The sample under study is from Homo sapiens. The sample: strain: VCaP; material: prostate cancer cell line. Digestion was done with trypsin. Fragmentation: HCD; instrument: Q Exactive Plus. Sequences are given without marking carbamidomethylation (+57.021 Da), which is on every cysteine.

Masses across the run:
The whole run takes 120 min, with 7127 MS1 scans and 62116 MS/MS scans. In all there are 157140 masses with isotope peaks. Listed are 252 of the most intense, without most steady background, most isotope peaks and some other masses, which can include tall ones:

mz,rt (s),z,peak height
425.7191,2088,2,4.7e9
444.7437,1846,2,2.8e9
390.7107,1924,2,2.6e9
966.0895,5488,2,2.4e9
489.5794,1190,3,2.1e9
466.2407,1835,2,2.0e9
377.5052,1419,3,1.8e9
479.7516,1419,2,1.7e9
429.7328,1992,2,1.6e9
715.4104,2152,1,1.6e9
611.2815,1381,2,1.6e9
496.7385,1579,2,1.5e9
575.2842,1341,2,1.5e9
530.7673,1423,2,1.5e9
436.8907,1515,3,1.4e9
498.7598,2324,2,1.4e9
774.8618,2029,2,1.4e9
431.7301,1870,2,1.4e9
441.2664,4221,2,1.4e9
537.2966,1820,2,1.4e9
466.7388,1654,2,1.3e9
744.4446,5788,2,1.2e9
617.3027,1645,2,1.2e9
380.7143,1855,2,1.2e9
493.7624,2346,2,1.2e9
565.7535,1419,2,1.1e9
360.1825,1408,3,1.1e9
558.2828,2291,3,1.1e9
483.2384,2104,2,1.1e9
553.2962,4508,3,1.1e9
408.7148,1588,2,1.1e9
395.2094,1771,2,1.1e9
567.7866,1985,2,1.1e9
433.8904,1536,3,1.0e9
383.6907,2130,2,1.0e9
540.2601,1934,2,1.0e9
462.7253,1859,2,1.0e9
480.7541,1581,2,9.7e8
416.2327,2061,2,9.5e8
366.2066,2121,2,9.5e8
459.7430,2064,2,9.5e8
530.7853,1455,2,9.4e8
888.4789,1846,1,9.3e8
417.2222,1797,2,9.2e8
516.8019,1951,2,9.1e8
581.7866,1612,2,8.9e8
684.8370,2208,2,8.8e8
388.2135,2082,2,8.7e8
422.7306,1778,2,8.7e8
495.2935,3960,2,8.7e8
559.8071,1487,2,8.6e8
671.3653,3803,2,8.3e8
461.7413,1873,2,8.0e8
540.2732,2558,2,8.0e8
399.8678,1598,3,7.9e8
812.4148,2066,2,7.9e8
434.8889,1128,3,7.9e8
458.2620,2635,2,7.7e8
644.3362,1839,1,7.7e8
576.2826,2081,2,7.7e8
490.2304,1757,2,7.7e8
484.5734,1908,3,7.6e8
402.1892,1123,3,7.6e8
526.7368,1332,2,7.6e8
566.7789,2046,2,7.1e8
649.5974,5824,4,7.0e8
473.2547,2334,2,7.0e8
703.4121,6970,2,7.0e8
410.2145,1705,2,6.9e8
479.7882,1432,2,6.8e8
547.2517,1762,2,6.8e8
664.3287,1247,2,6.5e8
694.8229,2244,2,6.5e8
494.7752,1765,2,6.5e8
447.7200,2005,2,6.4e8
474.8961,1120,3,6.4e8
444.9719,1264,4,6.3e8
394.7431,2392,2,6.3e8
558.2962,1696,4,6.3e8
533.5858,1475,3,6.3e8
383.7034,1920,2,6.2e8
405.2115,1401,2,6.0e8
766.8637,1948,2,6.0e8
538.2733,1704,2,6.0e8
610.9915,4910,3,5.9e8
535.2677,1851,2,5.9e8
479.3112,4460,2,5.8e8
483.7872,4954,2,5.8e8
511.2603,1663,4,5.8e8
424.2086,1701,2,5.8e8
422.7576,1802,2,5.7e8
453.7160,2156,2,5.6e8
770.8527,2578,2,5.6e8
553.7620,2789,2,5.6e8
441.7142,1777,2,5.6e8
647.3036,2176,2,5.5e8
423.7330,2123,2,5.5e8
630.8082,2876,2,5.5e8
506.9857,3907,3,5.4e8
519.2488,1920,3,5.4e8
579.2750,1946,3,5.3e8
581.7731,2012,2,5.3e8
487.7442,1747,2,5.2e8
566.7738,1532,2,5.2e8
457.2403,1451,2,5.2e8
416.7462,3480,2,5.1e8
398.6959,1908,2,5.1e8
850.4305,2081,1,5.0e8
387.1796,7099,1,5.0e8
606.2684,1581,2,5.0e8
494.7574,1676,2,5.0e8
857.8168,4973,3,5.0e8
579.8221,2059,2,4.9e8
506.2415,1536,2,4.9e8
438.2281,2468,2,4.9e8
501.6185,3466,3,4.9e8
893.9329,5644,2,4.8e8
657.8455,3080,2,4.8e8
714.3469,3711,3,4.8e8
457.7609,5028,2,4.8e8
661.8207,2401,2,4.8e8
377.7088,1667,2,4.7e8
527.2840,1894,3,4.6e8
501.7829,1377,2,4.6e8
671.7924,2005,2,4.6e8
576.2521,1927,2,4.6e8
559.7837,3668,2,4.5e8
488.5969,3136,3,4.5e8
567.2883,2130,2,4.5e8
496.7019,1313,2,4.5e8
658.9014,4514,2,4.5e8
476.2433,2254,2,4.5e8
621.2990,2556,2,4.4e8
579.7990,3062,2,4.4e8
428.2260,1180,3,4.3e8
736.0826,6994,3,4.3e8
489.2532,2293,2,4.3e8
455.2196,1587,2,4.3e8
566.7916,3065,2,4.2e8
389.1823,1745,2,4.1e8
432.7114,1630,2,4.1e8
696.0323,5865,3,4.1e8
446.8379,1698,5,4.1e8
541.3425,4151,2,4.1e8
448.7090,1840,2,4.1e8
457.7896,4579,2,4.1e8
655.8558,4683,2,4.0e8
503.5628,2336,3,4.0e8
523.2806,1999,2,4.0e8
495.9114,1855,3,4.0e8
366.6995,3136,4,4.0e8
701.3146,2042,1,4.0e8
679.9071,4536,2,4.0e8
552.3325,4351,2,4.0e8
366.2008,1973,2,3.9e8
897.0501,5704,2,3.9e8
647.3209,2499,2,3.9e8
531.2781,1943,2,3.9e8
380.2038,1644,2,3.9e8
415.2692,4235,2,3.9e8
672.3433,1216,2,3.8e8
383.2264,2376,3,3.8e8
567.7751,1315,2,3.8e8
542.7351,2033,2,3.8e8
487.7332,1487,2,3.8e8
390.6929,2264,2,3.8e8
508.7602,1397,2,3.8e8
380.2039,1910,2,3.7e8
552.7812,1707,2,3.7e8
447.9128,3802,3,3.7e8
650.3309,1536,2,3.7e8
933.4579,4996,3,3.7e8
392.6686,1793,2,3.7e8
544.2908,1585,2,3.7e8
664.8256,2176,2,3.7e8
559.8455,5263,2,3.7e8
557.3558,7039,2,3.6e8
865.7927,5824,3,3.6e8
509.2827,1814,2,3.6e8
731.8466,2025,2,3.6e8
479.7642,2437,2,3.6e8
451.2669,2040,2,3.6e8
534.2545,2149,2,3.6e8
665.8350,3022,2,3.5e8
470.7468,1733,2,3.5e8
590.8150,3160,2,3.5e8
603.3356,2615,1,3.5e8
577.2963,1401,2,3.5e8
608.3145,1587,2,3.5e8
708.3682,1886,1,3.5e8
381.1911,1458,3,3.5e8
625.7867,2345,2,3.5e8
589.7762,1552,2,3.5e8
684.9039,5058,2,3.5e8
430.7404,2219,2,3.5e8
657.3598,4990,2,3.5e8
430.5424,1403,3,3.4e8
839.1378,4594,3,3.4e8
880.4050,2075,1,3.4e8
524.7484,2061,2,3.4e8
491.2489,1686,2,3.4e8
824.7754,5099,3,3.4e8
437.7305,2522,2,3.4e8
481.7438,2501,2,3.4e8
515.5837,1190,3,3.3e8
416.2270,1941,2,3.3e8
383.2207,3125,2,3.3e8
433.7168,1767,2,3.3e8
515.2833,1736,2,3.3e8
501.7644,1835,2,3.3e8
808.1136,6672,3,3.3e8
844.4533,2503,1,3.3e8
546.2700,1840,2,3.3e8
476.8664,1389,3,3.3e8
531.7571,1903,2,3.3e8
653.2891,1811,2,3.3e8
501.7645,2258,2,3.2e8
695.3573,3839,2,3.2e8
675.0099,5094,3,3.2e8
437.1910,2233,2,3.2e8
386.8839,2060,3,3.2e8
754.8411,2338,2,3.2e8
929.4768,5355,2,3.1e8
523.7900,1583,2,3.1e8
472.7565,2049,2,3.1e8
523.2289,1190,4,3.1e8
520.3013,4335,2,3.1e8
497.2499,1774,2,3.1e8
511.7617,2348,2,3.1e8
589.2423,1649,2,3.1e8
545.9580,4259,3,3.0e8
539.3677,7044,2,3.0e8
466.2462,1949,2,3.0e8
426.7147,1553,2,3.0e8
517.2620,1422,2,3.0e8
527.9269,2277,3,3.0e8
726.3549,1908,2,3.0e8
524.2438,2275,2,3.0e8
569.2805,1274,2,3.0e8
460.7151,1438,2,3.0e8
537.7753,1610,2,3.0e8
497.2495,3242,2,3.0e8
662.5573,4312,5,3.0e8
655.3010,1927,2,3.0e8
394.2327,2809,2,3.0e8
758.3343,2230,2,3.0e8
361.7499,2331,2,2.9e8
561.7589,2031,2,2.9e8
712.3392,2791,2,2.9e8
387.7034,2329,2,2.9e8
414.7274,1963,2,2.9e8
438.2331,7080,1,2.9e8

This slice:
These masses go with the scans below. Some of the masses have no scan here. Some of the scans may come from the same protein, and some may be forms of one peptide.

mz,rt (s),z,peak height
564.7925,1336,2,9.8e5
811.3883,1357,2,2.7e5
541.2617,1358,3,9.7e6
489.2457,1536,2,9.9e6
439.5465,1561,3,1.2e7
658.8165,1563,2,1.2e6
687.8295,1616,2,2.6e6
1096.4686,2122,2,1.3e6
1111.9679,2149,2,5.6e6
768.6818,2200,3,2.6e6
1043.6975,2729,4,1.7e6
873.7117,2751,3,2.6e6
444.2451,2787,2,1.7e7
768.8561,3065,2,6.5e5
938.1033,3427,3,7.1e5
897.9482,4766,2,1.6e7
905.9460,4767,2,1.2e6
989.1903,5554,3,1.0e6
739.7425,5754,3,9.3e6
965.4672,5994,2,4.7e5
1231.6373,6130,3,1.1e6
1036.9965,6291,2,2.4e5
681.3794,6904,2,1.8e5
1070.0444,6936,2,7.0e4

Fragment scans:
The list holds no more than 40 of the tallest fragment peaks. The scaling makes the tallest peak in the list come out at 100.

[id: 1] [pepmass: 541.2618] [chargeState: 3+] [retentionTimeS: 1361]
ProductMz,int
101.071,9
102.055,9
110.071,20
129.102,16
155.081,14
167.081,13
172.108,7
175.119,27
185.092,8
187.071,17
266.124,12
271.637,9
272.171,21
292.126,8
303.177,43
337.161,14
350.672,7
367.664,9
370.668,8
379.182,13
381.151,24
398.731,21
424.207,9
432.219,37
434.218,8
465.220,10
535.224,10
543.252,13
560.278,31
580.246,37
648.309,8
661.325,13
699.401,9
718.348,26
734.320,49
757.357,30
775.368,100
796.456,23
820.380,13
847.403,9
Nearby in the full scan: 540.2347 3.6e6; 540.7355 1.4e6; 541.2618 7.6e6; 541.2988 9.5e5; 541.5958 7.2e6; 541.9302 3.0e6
First choice: AQHQDPGLGGTQEGAR 99%
Source protein: DnaJ homolog subfamily B member 2 (DNAJB2, P25686)
Annotation: 101.071: imm(Q) | 102.055: imm(E) | 110.071: imm(H) | 155.081: PG internal | 172.108: a2 | 175.119: y1 | 187.071: EG internal | 266.124: QH internal | 271.637: y5-H2O++ | 303.177: y3 | 337.161: b3 | 350.672: y7-H2O++ | 367.664: b7++ | 379.182: y8-H2O++ | 381.151: HQD internal | 424.207: b8++ | 432.219: y4 | 465.220: b4 | 543.252: y5-NH3 | 560.278: y5 | 580.246: b5 | 661.325: y6 | 718.348: y7 | 734.320: b7 | 757.357: y8-H2O | 775.368: y8 | 847.403: b8

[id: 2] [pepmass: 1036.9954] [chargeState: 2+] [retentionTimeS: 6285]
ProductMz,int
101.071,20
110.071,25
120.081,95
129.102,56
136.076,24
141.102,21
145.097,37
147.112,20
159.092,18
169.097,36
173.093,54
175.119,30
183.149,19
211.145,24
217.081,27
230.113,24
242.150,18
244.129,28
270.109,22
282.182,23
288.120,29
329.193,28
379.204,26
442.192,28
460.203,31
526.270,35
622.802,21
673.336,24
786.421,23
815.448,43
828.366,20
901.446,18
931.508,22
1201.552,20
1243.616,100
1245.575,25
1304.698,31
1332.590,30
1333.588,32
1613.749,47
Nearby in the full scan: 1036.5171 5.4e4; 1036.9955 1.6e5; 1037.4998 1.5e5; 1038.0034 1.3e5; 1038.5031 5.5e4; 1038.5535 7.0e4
First choice: TAADTPAIMNWDLFFTMK 99%
Source protein: Prolyl endopeptidase-like (PREPL, Q4J6C6)
Annotation: 120.081: imm(F) | 129.102: y1-H2O | 145.097: a2 | 147.112: y1 | 159.092: imm(W) | 173.093: b2 | 244.129: b3 | 270.109: ADT-H2O internal | 282.182: PAI internal | 288.120: ADT internal | 379.204: y3 | 442.192: b5-H2O | 460.203: b5 | 526.270: y4 | 673.336: y5 | 786.421: y6 | 901.446: y7

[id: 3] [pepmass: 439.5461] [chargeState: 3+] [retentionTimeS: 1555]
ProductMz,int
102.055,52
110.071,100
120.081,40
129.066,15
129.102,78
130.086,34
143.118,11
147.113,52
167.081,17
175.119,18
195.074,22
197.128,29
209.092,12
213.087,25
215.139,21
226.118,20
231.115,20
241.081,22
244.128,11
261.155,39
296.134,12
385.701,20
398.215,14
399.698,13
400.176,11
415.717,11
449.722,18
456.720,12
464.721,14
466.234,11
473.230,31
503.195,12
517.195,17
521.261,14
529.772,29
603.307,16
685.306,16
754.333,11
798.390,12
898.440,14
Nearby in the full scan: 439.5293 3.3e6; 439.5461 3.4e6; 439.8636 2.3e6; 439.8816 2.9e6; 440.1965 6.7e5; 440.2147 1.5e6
First choice: EEIDREFHNK 99%
Source protein: Protein LSM14 homolog A (LSM14A, Q8ND56)
Annotation: 102.055: a1 | 110.071: imm(H) | 120.081: imm(F) | 129.102: y1-H2O | 130.086: y1-NH3 | 147.113: y1 | 241.081: b2-H2O | 244.128: y2-NH3 | 261.155: y2 | 398.215: y3 | 415.717: y6++ | 464.721: y7-NH3++ | 473.230: y7++ | 521.261: y8-NH3++ | 529.772: y8++ | 754.333: b6-H2O

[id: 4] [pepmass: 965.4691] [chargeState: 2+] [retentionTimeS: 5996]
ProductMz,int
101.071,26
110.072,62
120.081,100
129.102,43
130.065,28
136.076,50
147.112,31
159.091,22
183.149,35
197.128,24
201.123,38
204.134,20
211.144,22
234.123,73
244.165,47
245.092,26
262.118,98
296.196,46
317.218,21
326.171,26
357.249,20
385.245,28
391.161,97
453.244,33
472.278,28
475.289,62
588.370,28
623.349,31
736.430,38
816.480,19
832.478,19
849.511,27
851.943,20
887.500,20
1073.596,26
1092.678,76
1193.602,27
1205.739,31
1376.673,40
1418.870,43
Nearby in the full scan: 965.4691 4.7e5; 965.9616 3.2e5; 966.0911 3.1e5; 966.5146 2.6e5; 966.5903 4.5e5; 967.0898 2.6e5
First choice: NFEYSSEWADLISALGK 99%
Source protein: Protein DOP1A (DOP1A, Q5JWR5)
Annotation: 120.081: imm(F) | 129.102: y1-H2O | 136.076: imm(Y) | 147.112: y1 | 159.091: imm(W) | 204.134: y2 | 234.123: a2 | 245.092: b2-NH3 | 262.118: b2 | 317.218: y3 | 391.161: b3 | 475.289: y5 | 588.370: y6 | 816.480: y8 | 1073.596: y10
Likely co-fragmented peptide: VTIAQGGVLPNIQAVLLPK (2+, m/z 966.09): 201.123: b2 | 244.165: y2 | 357.249: y3 | 385.245: b4 | 1092.678: y10 | 1418.870: y14

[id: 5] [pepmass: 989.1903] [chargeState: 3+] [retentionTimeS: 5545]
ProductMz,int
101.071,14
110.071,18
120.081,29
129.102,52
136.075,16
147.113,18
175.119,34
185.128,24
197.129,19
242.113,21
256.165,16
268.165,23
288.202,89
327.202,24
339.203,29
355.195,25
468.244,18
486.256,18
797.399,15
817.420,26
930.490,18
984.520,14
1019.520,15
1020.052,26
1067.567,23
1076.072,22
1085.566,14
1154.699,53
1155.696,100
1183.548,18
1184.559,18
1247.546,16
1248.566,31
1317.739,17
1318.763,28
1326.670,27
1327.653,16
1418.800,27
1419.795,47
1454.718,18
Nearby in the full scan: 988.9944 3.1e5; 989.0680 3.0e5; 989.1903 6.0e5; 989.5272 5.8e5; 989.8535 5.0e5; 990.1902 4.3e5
First choice: [Formyl]-LSKEETVLATVQALQTASHLSQQADLR 35%; or something unlisted 65%
Source protein: Dolichyl-diphosphooligosaccharide--protein glycosyltransferase subunit 2 (RPN2, P04844), if the peptide is right
Annotation: 101.071: imm(Q) | 110.071: imm(H) | 175.119: y1 | 288.202: y2 | 339.203: b3-H2O | 468.244: b4-H2O | 486.256: b4 | 797.399: b7-H2O | 817.420: y7 | 930.490: y8 | 1019.520: y19++ | 1067.567: y9 | 1076.072: y20++ | 1326.670: y12 | 1454.718: y13

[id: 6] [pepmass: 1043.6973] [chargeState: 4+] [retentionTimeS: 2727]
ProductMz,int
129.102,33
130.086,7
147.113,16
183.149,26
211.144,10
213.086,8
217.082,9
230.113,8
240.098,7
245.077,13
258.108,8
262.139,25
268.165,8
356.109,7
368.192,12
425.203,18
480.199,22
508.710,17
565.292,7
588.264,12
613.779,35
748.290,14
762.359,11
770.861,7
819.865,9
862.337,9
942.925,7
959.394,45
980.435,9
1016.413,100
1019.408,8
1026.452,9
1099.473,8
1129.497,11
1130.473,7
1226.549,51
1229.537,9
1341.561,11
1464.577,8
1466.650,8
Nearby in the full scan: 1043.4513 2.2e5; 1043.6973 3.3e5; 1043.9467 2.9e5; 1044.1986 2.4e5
First choice: QEKPVNGEDKGDSGVDTQNSEGNADEEDPLGPNCYYDK picked at isotope +1 65%; or QEKPVNGEDKGDSGVDTQN[Deamidated]SEGNADEEDPLGPNCYYDK 10%; or QEKPVNGEDKGDSGVDTQNSEGN[Deamidated]ADEEDPLGPNCYYDK 10%; or something unlisted 15%
Source protein: Protein LSM14 homolog A (LSM14A, Q8ND56), if the peptide is right
Annotation (top candidate): 129.102: y1-H2O | 130.086: y1-NH3 | 147.113: y1 | 183.149: PL-CO internal | 211.144: PL internal | 213.086: DP internal | 217.082: DT internal | 230.113: a2 | 240.098: b2-H2O | 245.077: ED internal | 258.108: b2 | 262.139: y2 | 268.165: PLG internal | 368.192: b3-H2O | 425.203: y3 | 480.199: y7++ | 508.710: y8++ | 565.292: b5-NH3 | 588.264: y4 | 613.779: y10++ | 748.290: y5 | 770.861: b15++ | 819.865: b16-NH3++ | 862.337: y6 | 942.925: b18++ | 959.394: y7 | 980.435: b9-NH3 | 1016.413: y8 | 1099.473: b21-NH3++ | 1129.497: y9 | 1226.549: y10

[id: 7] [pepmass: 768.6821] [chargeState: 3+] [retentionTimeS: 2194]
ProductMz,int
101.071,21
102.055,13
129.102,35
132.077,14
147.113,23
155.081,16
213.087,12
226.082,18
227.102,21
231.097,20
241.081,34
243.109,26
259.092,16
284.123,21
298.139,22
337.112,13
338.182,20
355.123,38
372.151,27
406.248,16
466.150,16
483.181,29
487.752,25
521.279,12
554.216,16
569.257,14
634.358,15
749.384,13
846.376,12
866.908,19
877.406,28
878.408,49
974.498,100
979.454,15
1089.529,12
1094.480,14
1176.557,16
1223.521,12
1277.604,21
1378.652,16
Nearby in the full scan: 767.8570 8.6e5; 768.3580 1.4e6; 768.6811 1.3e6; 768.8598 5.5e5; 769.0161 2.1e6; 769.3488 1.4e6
First choice: EENQAGPEATTSDPQDLDMKK 99%
Source protein: Paralemmin-1 (PALM, O75781)
Annotation: 101.071: imm(Q) | 102.055: a1 | 129.102: y1-H2O | 147.113: y1 | 155.081: GP internal | 213.087: DP internal | 227.102: PE internal | 231.097: a2 | 241.081: b2-H2O | 243.109: NQ internal | 259.092: b2 | 284.123: GPE internal | 298.139: PEA internal | 355.123: b3-H2O | 372.151: ENQ internal | 406.248: y3 | 483.181: b4-H2O | 487.752: y8++ | 521.279: y4 | 554.216: b5-H2O | 569.257: PQDLD internal | 634.358: y5 | 749.384: y6 | 866.908: y16++ | 974.498: y8 | 1089.529: y9 | 1176.557: y10 | 1277.604: y11 | 1378.652: y12

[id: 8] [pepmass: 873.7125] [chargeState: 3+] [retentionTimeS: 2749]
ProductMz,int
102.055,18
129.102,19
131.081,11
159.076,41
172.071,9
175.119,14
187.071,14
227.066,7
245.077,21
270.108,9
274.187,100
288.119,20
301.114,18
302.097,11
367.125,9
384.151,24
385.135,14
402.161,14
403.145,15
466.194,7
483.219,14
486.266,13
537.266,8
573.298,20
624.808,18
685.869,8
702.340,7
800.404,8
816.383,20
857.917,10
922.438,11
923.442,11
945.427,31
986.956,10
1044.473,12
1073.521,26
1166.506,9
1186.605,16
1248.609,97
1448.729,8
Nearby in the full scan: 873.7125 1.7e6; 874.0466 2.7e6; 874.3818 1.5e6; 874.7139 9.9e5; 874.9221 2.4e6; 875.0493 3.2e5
First choice: TGEDEDEEDNDALLKENESPDVR 99%
Source protein: THO complex subunit 1 (THOC1, Q96FV9)
Annotation: 102.055: imm(E) | 131.081: a2 | 159.076: b2 | 175.119: y1 | 187.071: GE internal | 227.066: ED-H2O internal | 245.077: ED internal | 270.108: b3-H2O | 274.187: y2 | 288.119: b3 | 301.114: NDA internal | 302.097: GED internal | 385.135: b4-H2O | 403.145: b4 | 486.266: y4 | 537.266: y9++ | 573.298: y5 | 685.869: y12++ | 702.340: y6 | 800.404: y14++ | 816.383: y7 | 857.917: y15++ | 922.438: y16++ | 945.427: y8 | 986.956: y17++ | 1044.473: y18++ | 1073.521: y9 | 1166.506: y20++ | 1186.605: y10

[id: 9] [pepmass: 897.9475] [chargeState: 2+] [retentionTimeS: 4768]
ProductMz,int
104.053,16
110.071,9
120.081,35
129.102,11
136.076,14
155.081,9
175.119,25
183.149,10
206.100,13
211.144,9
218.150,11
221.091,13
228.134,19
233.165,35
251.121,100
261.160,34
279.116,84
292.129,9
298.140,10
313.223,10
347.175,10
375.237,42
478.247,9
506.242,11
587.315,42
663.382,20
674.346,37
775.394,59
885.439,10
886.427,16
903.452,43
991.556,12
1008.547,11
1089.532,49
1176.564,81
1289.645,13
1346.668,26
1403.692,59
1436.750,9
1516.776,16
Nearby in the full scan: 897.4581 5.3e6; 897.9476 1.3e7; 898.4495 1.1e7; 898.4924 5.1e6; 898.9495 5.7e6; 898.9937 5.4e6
First choice: MFIGGLSWQTSPDSLR 99%
Source protein: RNA-binding protein Musashi homolog 2 (MSI2, Q96DH6)
Annotation: 104.053: imm(M) | 120.081: imm(F) | 175.119: y1 | 228.134: IGG internal | 233.165: FI-CO internal | 251.121: a2 | 261.160: FI internal | 279.116: b2 | 375.237: y3 | 478.247: a5 | 506.242: b5 | 587.315: y5 | 674.346: y6 | 775.394: y7 | 885.439: y8-H2O | 886.427: y8-NH3 | 903.452: y8 | 1089.532: y9 | 1176.564: y10 | 1289.645: y11 | 1346.668: y12 | 1403.692: y13 | 1516.776: y14

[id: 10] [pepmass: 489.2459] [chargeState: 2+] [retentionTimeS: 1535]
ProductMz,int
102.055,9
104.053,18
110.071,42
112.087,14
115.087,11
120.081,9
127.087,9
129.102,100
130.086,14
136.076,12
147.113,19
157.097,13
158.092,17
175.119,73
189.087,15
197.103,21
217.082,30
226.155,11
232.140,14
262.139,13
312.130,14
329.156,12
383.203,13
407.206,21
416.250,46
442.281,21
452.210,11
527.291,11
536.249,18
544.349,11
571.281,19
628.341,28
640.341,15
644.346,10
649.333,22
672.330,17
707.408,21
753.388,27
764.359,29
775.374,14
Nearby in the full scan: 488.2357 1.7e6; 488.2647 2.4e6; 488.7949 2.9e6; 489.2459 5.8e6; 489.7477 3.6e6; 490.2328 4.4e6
First choice: GRDLETMR 99%
Source protein: Importin subunit alpha-3 (KPNA4, O00629)
Annotation: 102.055: imm(E) | 104.053: imm(M) | 112.087: imm(R-NH3) | 158.092: y1-NH3 | 175.119: y1 | 197.103: b2-NH3 | 312.130: b3-NH3 | 329.156: b3 | 407.206: y3 | 536.249: y4 | 571.281: b5 | 649.333: y5 | 672.330: b6 | 764.359: y6

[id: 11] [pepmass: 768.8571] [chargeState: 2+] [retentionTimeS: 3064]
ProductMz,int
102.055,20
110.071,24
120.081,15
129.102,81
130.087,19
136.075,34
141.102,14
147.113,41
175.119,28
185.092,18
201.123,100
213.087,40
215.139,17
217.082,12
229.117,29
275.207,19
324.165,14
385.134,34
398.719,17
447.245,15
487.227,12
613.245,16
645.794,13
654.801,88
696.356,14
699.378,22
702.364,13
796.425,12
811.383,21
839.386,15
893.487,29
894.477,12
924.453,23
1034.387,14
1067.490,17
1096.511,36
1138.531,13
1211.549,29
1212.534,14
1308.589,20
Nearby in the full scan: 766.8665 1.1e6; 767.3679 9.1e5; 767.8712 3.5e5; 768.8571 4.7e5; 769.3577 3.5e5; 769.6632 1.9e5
First choice: DLPN[Deamidated]GDIDEYEKK 99%
Source protein: ATP-dependent RNA helicase DDX50 (DDX50, Q9BQ39)
Annotation: 102.055: imm(E) | 129.102: y1-H2O | 130.087: y1-NH3 | 136.075: imm(Y) | 147.113: y1 | 185.092: PN[Deamidated]-CO internal | 201.123: a2 | 213.087: PN[Deamidated] internal | 229.117: b2 | 275.207: y2 | 385.134: PN[Deamidated]GD internal | 613.245: b6 | 645.794: y11-H2O++ | 654.801: y11++ | 696.356: y5 | 811.383: y6 | 924.453: y7 | 1096.511: y9 | 1211.549: y10 | 1308.589: y11

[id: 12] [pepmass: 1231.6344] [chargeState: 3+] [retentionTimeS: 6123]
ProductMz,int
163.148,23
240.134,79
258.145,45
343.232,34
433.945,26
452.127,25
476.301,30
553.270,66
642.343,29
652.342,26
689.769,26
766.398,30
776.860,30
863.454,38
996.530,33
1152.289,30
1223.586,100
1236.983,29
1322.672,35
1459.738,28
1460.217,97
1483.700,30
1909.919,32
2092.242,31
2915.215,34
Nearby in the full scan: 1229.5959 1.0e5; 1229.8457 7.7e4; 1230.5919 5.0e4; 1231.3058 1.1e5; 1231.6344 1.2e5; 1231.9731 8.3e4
First choice: no reliable match

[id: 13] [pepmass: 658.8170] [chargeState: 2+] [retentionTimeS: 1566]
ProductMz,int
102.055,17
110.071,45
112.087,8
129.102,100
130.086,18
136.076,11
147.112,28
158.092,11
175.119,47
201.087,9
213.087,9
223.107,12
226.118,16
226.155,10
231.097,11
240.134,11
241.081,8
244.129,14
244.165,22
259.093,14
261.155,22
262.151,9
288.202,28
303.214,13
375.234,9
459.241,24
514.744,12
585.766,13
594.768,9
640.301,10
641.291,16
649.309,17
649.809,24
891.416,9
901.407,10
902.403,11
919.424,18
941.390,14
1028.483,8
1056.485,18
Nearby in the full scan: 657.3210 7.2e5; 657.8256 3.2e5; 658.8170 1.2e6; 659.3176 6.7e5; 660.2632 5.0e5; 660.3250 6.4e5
First choice: EEIDREFHNK 90%
Source protein: Protein LSM14 homolog A (LSM14A, Q8ND56)
Annotation: 102.055: a1 | 110.071: imm(H) | 112.087: imm(R-NH3) | 129.102: y1-H2O | 130.086: y1-NH3 | 147.112: y1 | 231.097: a2 | 241.081: b2-H2O | 244.129: y2-NH3 | 259.093: b2 | 261.155: y2 | 585.766: b9++ | 649.809: prec-H2O++ | 901.407: b7-H2O | 902.403: b7-NH3 | 919.424: b7 | 1028.483: a8 | 1056.485: b8

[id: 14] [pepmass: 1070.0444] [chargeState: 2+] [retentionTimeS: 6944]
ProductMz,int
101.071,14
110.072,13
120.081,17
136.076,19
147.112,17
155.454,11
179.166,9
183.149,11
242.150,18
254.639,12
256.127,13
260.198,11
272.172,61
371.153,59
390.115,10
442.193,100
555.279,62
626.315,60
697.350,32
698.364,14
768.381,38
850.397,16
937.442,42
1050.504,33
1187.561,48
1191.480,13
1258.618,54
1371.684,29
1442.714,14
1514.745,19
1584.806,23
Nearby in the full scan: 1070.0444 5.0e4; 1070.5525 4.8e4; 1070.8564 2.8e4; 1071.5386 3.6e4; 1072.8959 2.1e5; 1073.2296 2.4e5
First choice: [Formyl]-GAVDALAAALAHISGASSFEPR 90%
Source protein: ATP-dependent RNA helicase DDX50 (DDX50, Q9BQ39)
Annotation: 110.072: imm(H) | 120.081: imm(F) | 256.127: b3 | 272.172: y2 | 371.153: b4 | 442.193: b5 | 555.279: b6 | 626.315: b7 | 697.350: b8 | 768.381: b9 | 850.397: y8 | 937.442: y9 | 1050.504: y10 | 1187.561: y11 | 1258.618: y12 | 1371.684: y13 | 1442.714: y14 | 1584.806: y16

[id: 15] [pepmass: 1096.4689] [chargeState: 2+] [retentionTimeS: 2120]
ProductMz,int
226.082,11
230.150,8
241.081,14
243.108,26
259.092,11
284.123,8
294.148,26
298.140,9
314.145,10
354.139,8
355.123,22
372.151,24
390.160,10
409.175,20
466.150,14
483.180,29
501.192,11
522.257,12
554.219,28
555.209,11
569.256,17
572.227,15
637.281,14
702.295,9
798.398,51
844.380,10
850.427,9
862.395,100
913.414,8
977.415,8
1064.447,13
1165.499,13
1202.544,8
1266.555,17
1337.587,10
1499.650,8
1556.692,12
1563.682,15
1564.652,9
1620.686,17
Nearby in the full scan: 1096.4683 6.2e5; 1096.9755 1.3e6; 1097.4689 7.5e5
Compared with scan 7, this peptide measures about 112.10 Da lighter. The peaks in common include scan 7's b2. Moved by the same mass: scan 7's y3 to 294.148 (y2 here), y4 to 409.175 (y3 here), y5 to 522.257 (y4 here), y6 to 637.281 (y5 here), y8 to 862.395 (y7 here).
First choice: EENQAGPEATTSDPQDLDM[Oxidation]K 99%
Source protein: Paralemmin-1 (PALM, O75781)
Annotation: 230.150: y2-CH4SO | 241.081: b2-H2O | 243.108: NQ internal | 259.092: b2 | 284.123: GPE internal | 294.148: y2 | 298.140: PEA internal | 314.145: NQA internal | 354.139: ENQ-H2O internal | 355.123: b3-H2O | 372.151: ENQ internal | 409.175: y3 | 483.180: b4-H2O | 501.192: b4 | 522.257: y4 | 554.219: b5-H2O | 555.209: b5-NH3 | 569.256: PQDLD internal | 572.227: b5 | 637.281: y5 | 798.398: y7-CH4SO | 844.380: y7-H2O | 862.395: y7 | 977.415: y8 | 1064.447: y9 | 1165.499: y10 | 1202.544: y11-CH4SO | 1266.555: y11 | 1337.587: y12 | 1556.692: y15-CH4SO | 1563.682: y14 | 1620.686: y15

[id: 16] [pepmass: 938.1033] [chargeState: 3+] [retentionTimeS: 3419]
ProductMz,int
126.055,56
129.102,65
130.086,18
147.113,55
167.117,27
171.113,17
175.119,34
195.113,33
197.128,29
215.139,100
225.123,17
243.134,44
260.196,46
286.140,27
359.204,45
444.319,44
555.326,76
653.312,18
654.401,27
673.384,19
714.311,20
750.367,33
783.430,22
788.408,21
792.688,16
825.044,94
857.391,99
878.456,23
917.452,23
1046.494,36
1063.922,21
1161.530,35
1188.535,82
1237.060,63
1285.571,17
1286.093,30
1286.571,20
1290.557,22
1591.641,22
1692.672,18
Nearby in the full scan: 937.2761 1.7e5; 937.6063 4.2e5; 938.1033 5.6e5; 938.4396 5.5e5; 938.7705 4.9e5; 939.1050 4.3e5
First choice: ELPPPSEEIKTGEDEDEEDNDALLK 99%
Source protein: THO complex subunit 1 (THOC1, Q96FV9)
Annotation: 129.102: y1-H2O | 130.086: y1-NH3 | 147.113: y1 | 167.117: PP-CO internal | 195.113: PP internal | 215.139: a2 | 225.123: b2-H2O | 243.134: b2 | 260.196: y2 | 444.319: y4 | 653.312: PPSEEI internal | 673.384: y6 | 750.367: b7 | 788.408: y7 | 825.044: y22+++ | 857.391: y23+++ | 917.452: y8 | 1046.494: y9 | 1161.530: y10 | 1188.535: y21++ | 1237.060: y22++ | 1285.571: y23++ | 1290.557: y11 | 1591.641: y14

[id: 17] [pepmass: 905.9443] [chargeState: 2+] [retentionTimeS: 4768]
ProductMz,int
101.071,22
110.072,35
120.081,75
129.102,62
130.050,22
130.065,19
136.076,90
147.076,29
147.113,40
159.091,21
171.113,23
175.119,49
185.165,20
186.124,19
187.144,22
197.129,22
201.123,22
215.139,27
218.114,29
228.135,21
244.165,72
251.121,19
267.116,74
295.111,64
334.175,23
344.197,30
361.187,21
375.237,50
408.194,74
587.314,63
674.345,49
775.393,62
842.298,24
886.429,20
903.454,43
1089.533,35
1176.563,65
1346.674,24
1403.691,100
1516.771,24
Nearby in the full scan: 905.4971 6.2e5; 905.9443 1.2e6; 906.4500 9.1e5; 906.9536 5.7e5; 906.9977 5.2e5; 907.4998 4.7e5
Relative to scan 9, the neutral mass is about 15.99 Da heavier. The peaks in common include that scan's y6, y7, y8, y9, y10, y12, y13 and y14. Moved by the same mass: scan 9's b2 to 295.111.
First choice: M[Oxidation]FIGGLSWQTSPDSLR 99%
Source protein: RNA-binding protein Musashi homolog 2 (MSI2, Q96DH6)
Annotation: 101.071: imm(Q) | 120.081: imm(F) | 159.091: imm(W) | 171.113: IG internal | 175.119: y1 | 201.123: LS internal | 228.135: IGG internal | 267.116: a2 | 295.111: b2 | 344.197: b3-CH4SO | 375.237: y3 | 408.194: b3 | 587.314: y5 | 674.345: y6 | 775.393: y7 | 886.429: y8-NH3 | 903.454: y8 | 1089.533: y9 | 1176.563: y10 | 1346.674: y12 | 1403.691: y13 | 1516.771: y14

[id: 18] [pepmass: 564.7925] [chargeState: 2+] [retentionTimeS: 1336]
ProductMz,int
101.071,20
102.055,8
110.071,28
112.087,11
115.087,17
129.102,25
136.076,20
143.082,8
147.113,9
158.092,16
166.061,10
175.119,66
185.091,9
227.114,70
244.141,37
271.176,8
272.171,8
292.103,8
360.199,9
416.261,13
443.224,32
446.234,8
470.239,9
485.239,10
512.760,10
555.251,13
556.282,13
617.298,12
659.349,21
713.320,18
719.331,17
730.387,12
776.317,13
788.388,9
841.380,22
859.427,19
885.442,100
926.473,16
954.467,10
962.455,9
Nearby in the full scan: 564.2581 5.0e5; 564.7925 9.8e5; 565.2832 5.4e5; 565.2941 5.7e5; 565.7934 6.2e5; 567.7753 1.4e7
First choice: SRPENEQLR 99%
Source protein: Protein LSM14 homolog A (LSM14A, Q8ND56)
Annotation: 101.071: imm(Q) | 102.055: imm(E) | 112.087: imm(R-NH3) | 158.092: y1-NH3 | 175.119: y1 | 227.114: b2-NH3 | 244.141: b2 | 271.176: y2-NH3 | 416.261: y3 | 443.224: y7++ | 470.239: b4 | 485.239: NEQL internal | 512.760: y8-NH3++ | 556.282: prec-NH3++ | 659.349: y5 | 713.320: b6 | 788.388: y6 | 841.380: b7 | 885.442: y7 | 926.473: a8 | 954.467: b8

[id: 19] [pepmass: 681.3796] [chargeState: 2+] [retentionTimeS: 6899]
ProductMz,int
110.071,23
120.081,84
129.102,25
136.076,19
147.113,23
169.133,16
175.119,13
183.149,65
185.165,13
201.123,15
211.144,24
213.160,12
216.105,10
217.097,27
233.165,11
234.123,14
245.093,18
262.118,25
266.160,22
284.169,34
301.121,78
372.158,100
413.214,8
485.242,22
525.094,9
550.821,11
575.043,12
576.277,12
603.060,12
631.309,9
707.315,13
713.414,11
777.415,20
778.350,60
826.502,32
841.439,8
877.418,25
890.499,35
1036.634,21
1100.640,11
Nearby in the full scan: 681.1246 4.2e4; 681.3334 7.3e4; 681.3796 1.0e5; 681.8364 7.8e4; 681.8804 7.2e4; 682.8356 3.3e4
First choice: FNPILDM[Oxidation]LAALK 90%
Source protein: Phosphorylase b kinase regulatory subunit beta (PHKB, Q93100)
Annotation: 120.081: imm(F) | 129.102: y1-H2O | 147.113: y1 | 234.123: a2 | 245.093: b2-NH3 | 262.118: b2 | 550.821: y10++ | 713.414: y7-CH4SO | 777.415: y7 | 826.502: y8-CH4SO | 890.499: y8 | 1036.634: y10-CH4SO | 1100.640: y10

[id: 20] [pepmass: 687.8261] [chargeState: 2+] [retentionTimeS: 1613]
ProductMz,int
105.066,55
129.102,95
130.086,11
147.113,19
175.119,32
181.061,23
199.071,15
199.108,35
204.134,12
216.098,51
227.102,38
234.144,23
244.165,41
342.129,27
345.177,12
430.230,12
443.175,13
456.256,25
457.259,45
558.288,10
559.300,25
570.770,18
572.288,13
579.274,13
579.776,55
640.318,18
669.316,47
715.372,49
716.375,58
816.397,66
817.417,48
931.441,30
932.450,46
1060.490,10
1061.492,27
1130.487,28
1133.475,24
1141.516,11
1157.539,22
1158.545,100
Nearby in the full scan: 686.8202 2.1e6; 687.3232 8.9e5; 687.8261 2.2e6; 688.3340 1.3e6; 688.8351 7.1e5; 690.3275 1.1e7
First choice: KLSDDPCPVESK 90%
Source protein: Mediator of RNA polymerase II transcription subunit 14 (MED14, O60244)
Annotation: 129.102: y1-H2O | 130.086: y1-NH3 | 147.113: y1 | 234.144: y2 | 345.177: y3-H2O | 816.397: y7 | 1133.475: y10 | 1141.516: b10

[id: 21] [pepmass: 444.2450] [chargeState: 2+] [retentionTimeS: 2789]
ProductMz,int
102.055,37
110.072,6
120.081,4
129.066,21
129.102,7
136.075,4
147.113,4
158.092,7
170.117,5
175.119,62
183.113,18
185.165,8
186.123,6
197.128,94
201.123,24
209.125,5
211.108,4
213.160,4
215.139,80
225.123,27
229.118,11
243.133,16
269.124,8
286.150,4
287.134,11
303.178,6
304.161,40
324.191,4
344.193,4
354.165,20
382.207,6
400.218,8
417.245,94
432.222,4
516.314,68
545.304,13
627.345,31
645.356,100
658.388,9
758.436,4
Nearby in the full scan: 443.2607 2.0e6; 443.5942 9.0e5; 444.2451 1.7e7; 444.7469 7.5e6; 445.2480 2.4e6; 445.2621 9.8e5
First choice: EIEVLER 65%; or ELEVLER 30%
Source protein: Paralemmin-1 (PALM, O75781) (or a close relative)
Annotation (top candidate): 102.055: a1 | 158.092: y1-NH3 | 175.119: y1 | 185.165: VL-CO internal | 201.123: EV-CO internal | 211.108: EV-H2O internal | 213.160: VL internal | 215.139: a2 | 225.123: b2-H2O | 229.118: EV internal | 243.133: b2 | 286.150: y2-H2O | 287.134: y2-NH3 | 304.161: y2 | 354.165: b3-H2O | 400.218: y3-NH3 | 417.245: y3 | 516.314: y4 | 627.345: y5-H2O | 645.356: y5 | 758.436: y6

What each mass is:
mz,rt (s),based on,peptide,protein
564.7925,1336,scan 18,SRPENEQLR,LSM14A
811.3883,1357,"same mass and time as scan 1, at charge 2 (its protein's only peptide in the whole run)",AQHQDPGLGGTQEGAR,DNAJB2 (rests on one peptide)
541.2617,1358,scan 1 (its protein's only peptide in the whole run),AQHQDPGLGGTQEGAR,DNAJB2 (rests on one peptide)
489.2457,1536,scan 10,GRDLETMR,KPNA4
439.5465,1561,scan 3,EEIDREFHNK,LSM14A
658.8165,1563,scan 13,EEIDREFHNK,LSM14A
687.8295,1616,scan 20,KLSDDPCPVESK,MED14
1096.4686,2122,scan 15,EENQAGPEATTSDPQDLDM[Oxidation]K,PALM
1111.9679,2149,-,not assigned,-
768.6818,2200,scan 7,EENQAGPEATTSDPQDLDMKK,PALM
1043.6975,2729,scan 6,QEKPVNGEDKGDSGVDTQNSEGNADEEDPLGPNCYYDK picked at isotope +1 (uncertain),"LSM14A, if the peptide is right"
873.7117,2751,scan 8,TGEDEDEEDNDALLKENESPDVR,THOC1
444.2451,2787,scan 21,EIEVLER (I or L uncertain),PALM (or a close relative)
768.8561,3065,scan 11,DLPN[Deamidated]GDIDEYEKK,DDX50
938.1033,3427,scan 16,ELPPPSEEIKTGEDEDEEDNDALLK,THOC1
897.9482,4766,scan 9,MFIGGLSWQTSPDSLR,MSI2
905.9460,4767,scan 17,M[Oxidation]FIGGLSWQTSPDSLR,MSI2
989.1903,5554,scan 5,[Formyl]-LSKEETVLATVQALQTASHLSQQADLR (only a guess),"RPN2, if the peptide is right"
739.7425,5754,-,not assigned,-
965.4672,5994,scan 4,NFEYSSEWADLISALGK,DOP1A
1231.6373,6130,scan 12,not assigned,-
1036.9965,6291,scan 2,TAADTPAIMNWDLFFTMK,PREPL
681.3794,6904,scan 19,FNPILDM[Oxidation]LAALK,PHKB
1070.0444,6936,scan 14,[Formyl]-GAVDALAAALAHISGASSFEPR,DDX50

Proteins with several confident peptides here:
- Scans 3, 13 and 18: 2 peptides of Protein LSM14 homolog A (LSM14A, Q8ND56). These scans cover residues 245-253 and 308-317 of its 463 residues. Scan 6 may belong here too.
- Scans 7, 15 and 21: 3 peptides of Paralemmin-1 (PALM, O75781). These scans cover residues 94-100 and 358-378 of its 387 residues. 1 of the peptides could also come from a close relative.
- Scans 8 and 16: 2 peptides of THO complex subunit 1 (THOC1, Q96FV9). These scans cover residues 532-564 of its 657 residues.
- Scans 11 and 14: 2 peptides of ATP-dependent RNA helicase DDX50 (DDX50, Q9BQ39). These scans cover residues 95-107 and 557-578 of its 737 residues.